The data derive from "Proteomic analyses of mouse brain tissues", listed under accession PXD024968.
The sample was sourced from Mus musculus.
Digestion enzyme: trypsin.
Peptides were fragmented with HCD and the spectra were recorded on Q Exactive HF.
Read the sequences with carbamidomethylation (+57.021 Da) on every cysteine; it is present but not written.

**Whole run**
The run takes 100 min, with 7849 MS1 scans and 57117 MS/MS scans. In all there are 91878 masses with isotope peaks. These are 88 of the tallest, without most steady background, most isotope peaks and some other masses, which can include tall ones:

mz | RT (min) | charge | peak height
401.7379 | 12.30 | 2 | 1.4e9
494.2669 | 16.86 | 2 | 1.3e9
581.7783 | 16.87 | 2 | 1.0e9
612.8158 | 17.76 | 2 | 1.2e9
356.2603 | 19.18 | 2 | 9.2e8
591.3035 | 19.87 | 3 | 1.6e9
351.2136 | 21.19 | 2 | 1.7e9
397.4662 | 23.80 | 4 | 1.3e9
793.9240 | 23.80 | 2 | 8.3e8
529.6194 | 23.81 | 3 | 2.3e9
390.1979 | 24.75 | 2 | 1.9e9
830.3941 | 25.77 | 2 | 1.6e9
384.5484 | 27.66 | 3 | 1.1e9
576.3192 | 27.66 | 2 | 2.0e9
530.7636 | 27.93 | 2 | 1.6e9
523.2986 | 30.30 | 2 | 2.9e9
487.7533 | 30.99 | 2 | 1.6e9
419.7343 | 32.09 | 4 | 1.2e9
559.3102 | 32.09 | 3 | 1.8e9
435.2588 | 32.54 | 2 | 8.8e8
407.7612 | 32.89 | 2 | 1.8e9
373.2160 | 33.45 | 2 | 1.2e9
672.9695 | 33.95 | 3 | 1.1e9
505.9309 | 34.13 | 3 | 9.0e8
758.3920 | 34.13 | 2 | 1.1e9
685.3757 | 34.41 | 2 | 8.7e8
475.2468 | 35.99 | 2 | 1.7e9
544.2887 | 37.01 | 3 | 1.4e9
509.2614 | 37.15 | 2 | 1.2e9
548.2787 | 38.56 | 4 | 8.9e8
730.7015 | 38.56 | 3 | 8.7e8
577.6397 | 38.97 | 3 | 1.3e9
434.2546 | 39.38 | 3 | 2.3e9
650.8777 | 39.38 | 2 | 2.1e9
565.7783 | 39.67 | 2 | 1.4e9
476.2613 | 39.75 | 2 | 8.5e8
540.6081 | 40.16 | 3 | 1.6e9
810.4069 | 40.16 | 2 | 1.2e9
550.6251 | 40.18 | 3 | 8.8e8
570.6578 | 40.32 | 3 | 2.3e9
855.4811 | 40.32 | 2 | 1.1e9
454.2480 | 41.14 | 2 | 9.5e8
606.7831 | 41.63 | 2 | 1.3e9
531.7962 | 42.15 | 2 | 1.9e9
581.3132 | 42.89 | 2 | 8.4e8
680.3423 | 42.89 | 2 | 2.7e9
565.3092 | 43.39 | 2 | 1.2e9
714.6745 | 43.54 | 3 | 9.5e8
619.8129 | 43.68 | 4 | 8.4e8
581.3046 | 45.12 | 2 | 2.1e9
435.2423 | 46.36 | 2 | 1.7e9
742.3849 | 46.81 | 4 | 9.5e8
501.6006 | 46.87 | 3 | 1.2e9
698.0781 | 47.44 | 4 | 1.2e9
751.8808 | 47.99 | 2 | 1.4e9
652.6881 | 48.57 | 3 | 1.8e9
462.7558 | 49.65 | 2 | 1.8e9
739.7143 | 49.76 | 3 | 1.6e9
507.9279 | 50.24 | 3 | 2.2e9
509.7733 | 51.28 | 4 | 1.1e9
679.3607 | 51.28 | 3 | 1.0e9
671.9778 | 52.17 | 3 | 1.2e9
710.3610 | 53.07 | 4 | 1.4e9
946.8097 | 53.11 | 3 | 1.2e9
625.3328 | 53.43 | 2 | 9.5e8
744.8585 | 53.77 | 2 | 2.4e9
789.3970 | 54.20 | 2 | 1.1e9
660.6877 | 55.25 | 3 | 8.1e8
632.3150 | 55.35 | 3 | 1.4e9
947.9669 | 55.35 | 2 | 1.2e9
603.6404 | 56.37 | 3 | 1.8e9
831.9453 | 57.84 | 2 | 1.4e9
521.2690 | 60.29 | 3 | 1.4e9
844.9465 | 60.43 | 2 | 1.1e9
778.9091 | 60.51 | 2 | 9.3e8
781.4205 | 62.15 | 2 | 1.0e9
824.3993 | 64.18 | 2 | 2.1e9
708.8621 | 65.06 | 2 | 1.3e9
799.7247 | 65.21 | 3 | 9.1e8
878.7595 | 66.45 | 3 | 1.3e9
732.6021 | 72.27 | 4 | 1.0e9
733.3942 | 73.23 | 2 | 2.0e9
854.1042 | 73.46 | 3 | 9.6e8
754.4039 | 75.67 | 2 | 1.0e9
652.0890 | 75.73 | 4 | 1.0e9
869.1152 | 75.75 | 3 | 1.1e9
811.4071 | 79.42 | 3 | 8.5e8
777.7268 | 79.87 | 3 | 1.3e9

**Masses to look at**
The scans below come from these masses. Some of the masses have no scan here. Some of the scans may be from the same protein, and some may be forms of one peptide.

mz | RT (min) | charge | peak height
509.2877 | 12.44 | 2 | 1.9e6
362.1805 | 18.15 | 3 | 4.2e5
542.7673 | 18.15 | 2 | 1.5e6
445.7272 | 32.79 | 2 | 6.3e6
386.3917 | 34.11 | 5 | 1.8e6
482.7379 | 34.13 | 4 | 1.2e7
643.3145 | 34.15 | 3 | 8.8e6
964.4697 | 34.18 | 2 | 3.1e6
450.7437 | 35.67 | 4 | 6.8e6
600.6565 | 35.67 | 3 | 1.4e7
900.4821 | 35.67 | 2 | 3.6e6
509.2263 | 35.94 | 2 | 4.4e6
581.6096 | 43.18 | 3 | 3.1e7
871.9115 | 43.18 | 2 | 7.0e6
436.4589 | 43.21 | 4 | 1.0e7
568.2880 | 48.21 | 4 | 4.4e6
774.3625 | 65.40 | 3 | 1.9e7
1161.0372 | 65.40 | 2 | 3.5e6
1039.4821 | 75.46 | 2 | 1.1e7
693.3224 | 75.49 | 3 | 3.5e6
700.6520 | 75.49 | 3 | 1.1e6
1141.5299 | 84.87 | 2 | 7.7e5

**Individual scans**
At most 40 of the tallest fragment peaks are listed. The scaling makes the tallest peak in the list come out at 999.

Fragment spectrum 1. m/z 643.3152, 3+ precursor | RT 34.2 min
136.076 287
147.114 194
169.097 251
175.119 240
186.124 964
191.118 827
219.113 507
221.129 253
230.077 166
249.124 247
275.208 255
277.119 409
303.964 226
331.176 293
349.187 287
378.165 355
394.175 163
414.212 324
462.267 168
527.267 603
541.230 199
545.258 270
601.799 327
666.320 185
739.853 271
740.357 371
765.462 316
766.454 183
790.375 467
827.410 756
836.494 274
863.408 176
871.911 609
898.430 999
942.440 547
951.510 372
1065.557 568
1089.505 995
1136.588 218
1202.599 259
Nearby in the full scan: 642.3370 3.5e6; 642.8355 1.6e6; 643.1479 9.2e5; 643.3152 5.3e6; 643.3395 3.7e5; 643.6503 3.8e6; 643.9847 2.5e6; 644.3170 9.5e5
Matched peaks: y1 +R at 175.119; y4 +SHQ at 527.267; y7 +GKD at 827.410; y7^2 at 414.212; y8 +D at 942.440; y9 +F at 1089.505; y9^2 at 545.258; y10 +I at 1202.599; y10^2 at 601.799; y11^2 +E at 666.320; y12^2 +F at 739.853; y13^2 +T at 790.375; y14^2 +Y at 871.911; b2 +GK at 186.124; b3 +Y at 349.187; b2-17 at 169.097; b3-18 at 331.176; int. TF-28 at 221.129; int. TF at 249.124; int. FE at 277.119; int. TFE at 378.165; int. YTFE at 541.230; immonium Y at 136.076; y12^2+i at 740.357
Call: GKYTFEIFDGKDSHQR
Confidence in the match: 0.99
From: Myomesin 2 (Myom2, Q14BI5)

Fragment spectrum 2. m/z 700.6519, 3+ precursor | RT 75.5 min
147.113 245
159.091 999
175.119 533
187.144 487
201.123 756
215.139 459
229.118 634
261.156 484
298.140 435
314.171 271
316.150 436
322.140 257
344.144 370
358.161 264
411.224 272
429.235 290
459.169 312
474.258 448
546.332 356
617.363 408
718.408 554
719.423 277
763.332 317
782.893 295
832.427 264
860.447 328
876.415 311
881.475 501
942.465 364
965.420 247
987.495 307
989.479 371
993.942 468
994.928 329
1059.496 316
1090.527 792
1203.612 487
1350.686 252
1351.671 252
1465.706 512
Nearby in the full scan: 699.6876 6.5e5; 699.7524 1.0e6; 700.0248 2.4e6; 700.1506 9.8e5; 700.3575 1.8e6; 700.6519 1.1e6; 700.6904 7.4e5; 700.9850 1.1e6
Matched peaks: y1 +K at 147.113; y4 +PTE at 474.258; y6 +CE at 763.332; y7 +I at 876.415; y16^2 at 965.420; y17^2 +G at 993.942; y4-17^2 at 229.118; immonium W at 159.091
Call: IGGSEEMAWLQICEPTEK + a sodium ion in place of a proton (+21.982 Da) (site open)
Confidence in the match: 0.40
From: Myomesin 2 (Myom2, Q14BI5), if the peptide is right

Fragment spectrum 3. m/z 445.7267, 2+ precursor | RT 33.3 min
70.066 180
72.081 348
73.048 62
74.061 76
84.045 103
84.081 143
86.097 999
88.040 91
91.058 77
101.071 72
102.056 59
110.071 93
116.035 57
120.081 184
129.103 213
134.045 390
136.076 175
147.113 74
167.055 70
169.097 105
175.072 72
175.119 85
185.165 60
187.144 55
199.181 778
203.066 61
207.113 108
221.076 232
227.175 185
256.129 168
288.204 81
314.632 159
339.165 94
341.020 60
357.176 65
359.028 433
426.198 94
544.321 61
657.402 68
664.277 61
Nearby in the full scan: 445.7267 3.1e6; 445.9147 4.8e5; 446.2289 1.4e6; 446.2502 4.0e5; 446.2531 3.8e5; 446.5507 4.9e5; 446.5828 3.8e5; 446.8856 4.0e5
Matched peaks: y1 +D at 134.045; y2 +S at 221.076; y7 at 664.277; b2 +LI at 227.175; y1-18 at 116.035; y2-18 at 203.066; a2 at 199.181; int. PA at 169.097; int. SS at 175.072; int. PAS at 256.129; int. PAST at 357.176; immonium P at 70.066; immonium T at 74.061; immonium L/I at 86.097; immonium D at 88.040
Call: LIPASTSSD
Confidence in the match: 0.90
From: Myomesin 2 (Myom2, Q14BI5)

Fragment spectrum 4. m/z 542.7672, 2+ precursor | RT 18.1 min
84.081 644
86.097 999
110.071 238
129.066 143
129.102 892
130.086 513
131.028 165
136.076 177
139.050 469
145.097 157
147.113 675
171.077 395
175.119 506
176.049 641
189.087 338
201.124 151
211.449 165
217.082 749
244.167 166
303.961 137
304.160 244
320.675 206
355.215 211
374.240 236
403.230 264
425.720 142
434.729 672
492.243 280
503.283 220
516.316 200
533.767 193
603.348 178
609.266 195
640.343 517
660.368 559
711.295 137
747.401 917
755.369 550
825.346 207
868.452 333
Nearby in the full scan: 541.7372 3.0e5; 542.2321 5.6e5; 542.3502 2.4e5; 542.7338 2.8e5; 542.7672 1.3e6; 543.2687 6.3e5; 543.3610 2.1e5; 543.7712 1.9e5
Matched peaks: y1 +K at 147.113; y3 +NI at 374.240; y4 +E at 503.283; b6 at 711.295; b7 +N at 825.346; y1-18 at 129.102; y1-17 at 130.086; precursor-18^2 at 533.767; immonium K-17 at 84.081; immonium L/I at 86.097; immonium H at 110.071
Call: LEHSDENIK
Confidence in the match: 0.98
From: Regulator of G-protein signaling 13 (Rgs13, Q8K443)

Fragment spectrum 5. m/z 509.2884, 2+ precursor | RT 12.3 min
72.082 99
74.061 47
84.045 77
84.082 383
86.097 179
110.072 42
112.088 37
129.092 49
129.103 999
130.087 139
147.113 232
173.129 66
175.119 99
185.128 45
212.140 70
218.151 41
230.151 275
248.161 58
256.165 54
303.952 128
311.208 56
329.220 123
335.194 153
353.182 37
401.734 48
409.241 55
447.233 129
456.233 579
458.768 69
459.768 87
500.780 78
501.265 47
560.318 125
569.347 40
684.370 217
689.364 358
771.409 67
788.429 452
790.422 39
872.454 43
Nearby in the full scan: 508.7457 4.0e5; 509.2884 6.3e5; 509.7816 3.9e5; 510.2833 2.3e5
Matched peaks: y1 +R at 175.119; y4 +ANS at 447.233; y5 +I at 560.318; y6 +E at 689.364; y7 +V at 788.429; y8^2 +K at 458.768; b2 +TK at 230.151; b3 +V at 329.220; y7-17 at 771.409; b2-18 at 212.140; b3-18 at 311.208; a1 at 74.061; precursor-17^2 at 500.780; immonium V at 72.082; immonium E-18 at 84.045; immonium K-17 at 84.082; immonium L/I at 86.097; immonium R-17 at 112.088
Call: TKVEIANSR
Confidence in the match: 0.99
From: Junctophilin-1 (Jph1, Q9ET80)
Likely co-fragmented peptide: RAEVLDSTK, charge 2, m/z 509.78; its peaks: y1 at 147.113; y2 at 248.161; y3 at 335.194; b5 at 569.347; b6 at 684.370; b8 at 872.454

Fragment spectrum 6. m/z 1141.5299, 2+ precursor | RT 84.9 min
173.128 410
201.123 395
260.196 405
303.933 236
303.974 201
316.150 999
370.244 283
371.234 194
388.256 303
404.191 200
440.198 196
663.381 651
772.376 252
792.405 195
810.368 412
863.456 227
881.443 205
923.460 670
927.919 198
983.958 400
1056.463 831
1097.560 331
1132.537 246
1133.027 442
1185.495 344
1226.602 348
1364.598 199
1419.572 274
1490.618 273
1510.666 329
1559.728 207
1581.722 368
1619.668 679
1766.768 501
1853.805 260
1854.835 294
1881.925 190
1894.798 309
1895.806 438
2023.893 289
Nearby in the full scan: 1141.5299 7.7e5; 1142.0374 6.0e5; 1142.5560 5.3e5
Matched peaks: y2 +LK at 260.196; y3 +Q at 388.256; y5 +FQ at 663.381; y7 +AE at 863.456; y9 +AY at 1097.560; y10 +E at 1226.602; y12 +FD(na) at 1510.666; y13 +A at 1581.722; y16 +SGQ at 1853.805; y17^2 +L at 983.958; b2 +SL at 201.123; b3 +D at 316.150; b8 at 772.376; b10 +FD(na) at 1056.463; b11 +E at 1185.495; b14 +AYA at 1490.618; b15 +E at 1619.668; b16 +F at 1766.768; b17 +Q at 1894.798; y3-18 at 370.244; y3-17 at 371.234; a2 at 173.128; precursor-18^2 at 1132.537; precursor-17^2 at 1133.027; int. FQQ at 404.191; b17+i at 1895.806
Call: SLDLSGQAFDEAYAEFQQLK, carrying a sodium ion in place of a proton (+21.982 Da) at an undetermined site
Confidence in the match: 0.90
From: Myomesin 2 (Myom2, Q14BI5)

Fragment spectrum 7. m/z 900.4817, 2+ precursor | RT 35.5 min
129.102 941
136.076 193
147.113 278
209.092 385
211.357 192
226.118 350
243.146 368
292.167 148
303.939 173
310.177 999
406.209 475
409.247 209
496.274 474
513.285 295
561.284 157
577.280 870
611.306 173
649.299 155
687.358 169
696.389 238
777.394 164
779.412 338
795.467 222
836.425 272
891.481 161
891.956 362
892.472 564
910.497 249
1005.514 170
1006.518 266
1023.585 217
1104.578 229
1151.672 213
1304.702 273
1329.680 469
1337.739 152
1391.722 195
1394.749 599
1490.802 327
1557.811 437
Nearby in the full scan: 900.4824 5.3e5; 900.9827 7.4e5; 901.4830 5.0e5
Matched peaks: y1 +K at 147.113; y2 +Y at 310.177; y3 +V at 409.247; y4 +S at 496.274; y6 +TV at 696.389; y7 +V at 795.467; y8 +D at 910.497; y9 +I at 1023.585; y10 +K at 1151.672; y12 +GE at 1337.739; y13 +G at 1394.749; y14 +Y at 1557.811; y14^2 at 779.412; b2 +NK at 243.146; b3 +Y at 406.209; b6 +GGE at 649.299; b7 +K at 777.394; b9 +ID at 1005.514; b10 +V at 1104.578; b12 +TV at 1304.702; b13 +S at 1391.722; b14 +V at 1490.802; y1-18 at 129.102; y2-18 at 292.167; y8-18 at 892.472; b2-17 at 226.118; b13-18^2 at 687.358; precursor-18^2 at 891.481; precursor-17^2 at 891.956; immonium Y at 136.076
Call: NKYGGEKIDVTVSVYK
Confidence in the match: 0.99
From: Myomesin 2 (Myom2, Q14BI5)

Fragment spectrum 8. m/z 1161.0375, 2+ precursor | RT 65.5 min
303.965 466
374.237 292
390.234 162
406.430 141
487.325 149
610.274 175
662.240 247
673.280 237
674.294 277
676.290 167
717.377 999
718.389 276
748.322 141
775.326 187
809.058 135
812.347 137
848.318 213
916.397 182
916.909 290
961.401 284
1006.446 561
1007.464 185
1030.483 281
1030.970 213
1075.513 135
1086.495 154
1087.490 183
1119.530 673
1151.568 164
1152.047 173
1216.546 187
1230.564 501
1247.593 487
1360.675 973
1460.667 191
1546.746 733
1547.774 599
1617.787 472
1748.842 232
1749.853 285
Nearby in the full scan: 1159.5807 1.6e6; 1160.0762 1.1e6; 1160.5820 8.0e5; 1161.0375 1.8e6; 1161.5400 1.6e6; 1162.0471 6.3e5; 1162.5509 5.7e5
Matched peaks: y3 +KDK at 390.234; y6 +PTE at 717.377; y8 +CE at 1006.446; y9 +I at 1119.530; y10 +Q at 1247.593; y11 +L at 1360.675; y12 +W at 1546.746; y13 +A at 1617.787; y14 +M at 1748.842; b8 at 775.326; b9 +W at 961.401; b18^2 at 1030.483; y10-17 at 1230.564; precursor-18^2 at 1152.047; y14+i at 1749.853
Call: IGGSEEMAWLQICEPTEKDK
Confidence in the match: 0.90
From: Myomesin 2 (Myom2, Q14BI5)

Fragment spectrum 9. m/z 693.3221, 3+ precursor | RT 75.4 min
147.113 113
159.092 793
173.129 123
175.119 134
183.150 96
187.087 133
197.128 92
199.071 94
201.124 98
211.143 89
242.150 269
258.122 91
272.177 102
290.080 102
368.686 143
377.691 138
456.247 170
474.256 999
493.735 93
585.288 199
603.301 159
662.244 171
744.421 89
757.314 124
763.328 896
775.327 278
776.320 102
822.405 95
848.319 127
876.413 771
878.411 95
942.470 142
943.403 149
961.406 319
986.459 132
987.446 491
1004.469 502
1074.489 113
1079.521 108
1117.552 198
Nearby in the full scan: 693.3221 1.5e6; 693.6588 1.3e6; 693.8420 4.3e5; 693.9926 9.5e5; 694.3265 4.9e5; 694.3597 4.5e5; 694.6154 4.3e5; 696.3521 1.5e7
Relative to scan 8, this peptide measures about 243.12 Da lighter. Shared peaks include that scan's b8 and b9. Shifted by that mass: scan 8's y3 to 147.113 (y1 here), y6 to 474.256 (y4 here), y8 to 763.328 (y6 here), y9 to 876.413 (y7 here), y10 to 1004.469 (y8 here).
Matched peaks: y1 +K at 147.113; y4 +PTE at 474.256; y5 +E at 603.301; y6 +C at 763.328; y7 +I at 876.413; y8 +Q at 1004.469; y9 +L at 1117.552; b8 at 775.327; b9 +W at 961.406; b10 +L at 1074.489; y4-18 at 456.247; y5-18 at 585.288; y8-18 at 986.459; y8-17 at 987.446; y8-18^2 at 493.735; b8-18 at 757.314; b9-18 at 943.403; int. LQ at 242.150; int. AW at 258.122; int. CE at 290.080; immonium W at 159.092
Call: IGGSEEMAWLQICEPTEK
Confidence in the match: 0.90
From: Myomesin 2 (Myom2, Q14BI5)

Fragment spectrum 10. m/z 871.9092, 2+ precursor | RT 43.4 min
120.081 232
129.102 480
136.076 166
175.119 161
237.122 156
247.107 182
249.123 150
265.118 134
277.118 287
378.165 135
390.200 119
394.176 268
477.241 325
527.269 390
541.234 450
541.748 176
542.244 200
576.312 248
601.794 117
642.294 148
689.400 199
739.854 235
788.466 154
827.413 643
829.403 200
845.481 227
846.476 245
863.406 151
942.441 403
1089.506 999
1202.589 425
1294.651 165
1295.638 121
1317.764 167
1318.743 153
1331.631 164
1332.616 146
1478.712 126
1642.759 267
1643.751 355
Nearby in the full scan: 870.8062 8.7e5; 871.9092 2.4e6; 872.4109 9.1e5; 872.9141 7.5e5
Relative to scan 1, the neutral mass is about 185.12 Da lighter. Shared peaks include scan 1's y1, y4, y7, y8, y9, y10, y10^2 and y12^2.
Matched peaks: y1 +R at 175.119; y4 +SHQ at 527.269; y5 +D at 642.294; y7 +GK at 827.413; y8 +D at 942.441; y9 +F at 1089.506; y10 +I at 1202.589; y10^2 at 601.794; y11 +E at 1331.631; y12 +F at 1478.712; y12^2 at 739.854; b2 +YT at 265.118; b4 +FE at 541.234; b2-18 at 247.107; b3-18 at 394.176; a2 at 237.122; int. TF at 249.123; int. FE at 277.118; int. TFE at 378.165; int. FEI at 390.200; immonium F at 120.081; immonium Y at 136.076
Call: YTFEIFDGKDSHQR
Confidence in the match: 0.99
From: Myomesin 2 (Myom2, Q14BI5)

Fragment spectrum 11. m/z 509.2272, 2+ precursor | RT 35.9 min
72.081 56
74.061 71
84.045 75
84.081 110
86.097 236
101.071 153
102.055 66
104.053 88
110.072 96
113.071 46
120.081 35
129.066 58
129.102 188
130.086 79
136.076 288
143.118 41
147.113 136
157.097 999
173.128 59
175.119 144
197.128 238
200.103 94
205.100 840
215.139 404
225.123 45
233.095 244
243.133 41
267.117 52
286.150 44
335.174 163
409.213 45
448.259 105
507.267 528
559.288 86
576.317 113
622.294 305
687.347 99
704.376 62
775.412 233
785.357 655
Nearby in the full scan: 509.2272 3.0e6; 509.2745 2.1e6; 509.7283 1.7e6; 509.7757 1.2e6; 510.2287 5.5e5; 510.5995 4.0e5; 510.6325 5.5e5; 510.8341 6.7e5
Matched peaks: y1 +R at 175.119; y4 +GFQ at 507.267; y5 +D at 622.294; y6 +Y at 785.357; b2 +TM at 233.095; y2-17 at 286.150; a1 at 74.061; a2 at 205.100; immonium Q-17 at 84.045; immonium Q at 101.071; immonium M at 104.053; immonium F at 120.081; immonium Y at 136.076
Call: TMYDGFQR
Confidence in the match: 0.99
From: Long-chain-fatty-acid--CoA ligase 1 (Acsl1, P41216)
Likely co-fragmented peptide: EIAQQLGMK, charge 2, m/z 509.27; its peaks: y1 at 147.113; b2 at 243.133; y3 at 335.174; y4 at 448.259; y5 at 576.317; y6 at 704.376; y7 at 775.412

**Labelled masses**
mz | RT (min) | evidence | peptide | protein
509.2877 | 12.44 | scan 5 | TKVEIANSR | Jph1
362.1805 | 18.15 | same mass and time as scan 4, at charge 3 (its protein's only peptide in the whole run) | LEHSDENIK | Rgs13 (rests on one peptide)
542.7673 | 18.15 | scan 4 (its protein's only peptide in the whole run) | LEHSDENIK | Rgs13 (rests on one peptide)
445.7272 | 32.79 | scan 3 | LIPASTSSD | Myom2
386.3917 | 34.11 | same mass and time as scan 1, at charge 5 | GKYTFEIFDGKDSHQR | Myom2
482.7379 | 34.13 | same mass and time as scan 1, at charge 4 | GKYTFEIFDGKDSHQR | Myom2
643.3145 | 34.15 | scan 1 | GKYTFEIFDGKDSHQR | Myom2
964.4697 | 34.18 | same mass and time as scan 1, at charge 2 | GKYTFEIFDGKDSHQR | Myom2
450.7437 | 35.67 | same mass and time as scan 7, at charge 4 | NKYGGEKIDVTVSVYK | Myom2
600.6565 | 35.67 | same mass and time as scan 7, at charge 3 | NKYGGEKIDVTVSVYK | Myom2
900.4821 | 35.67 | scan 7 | NKYGGEKIDVTVSVYK | Myom2
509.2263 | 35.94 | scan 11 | TMYDGFQR | Acsl1
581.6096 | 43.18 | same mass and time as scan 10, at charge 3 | YTFEIFDGKDSHQR | Myom2
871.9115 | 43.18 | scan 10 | YTFEIFDGKDSHQR | Myom2
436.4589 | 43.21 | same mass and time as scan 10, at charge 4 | YTFEIFDGKDSHQR | Myom2
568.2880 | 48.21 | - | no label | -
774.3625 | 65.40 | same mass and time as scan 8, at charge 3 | IGGSEEMAWLQICEPTEKDK | Myom2
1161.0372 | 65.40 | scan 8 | IGGSEEMAWLQICEPTEKDK | Myom2
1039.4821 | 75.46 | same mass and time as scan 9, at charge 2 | IGGSEEMAWLQICEPTEK | Myom2
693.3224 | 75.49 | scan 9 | IGGSEEMAWLQICEPTEK | Myom2
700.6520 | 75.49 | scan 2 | IGGSEEMAWLQICEPTEK with a sodium ion in place of a proton (+21.982 Da); the site is not settled (only a guess) | Myom2, if the peptide is right
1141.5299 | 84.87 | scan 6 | SLDLSGQAFDEAYAEFQQLK + a sodium ion in place of a proton (+21.982 Da) (site open) | Myom2

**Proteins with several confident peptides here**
- Scans 1, 3, 6, 7, 8, 9 and 10: 7 peptides of Myomesin 2 (Myom2, Q14BI5). These scans cover residues 1279-1334, 1422-1437 and 1455-1463 of its 1463 residues. Scan 2 may belong here too.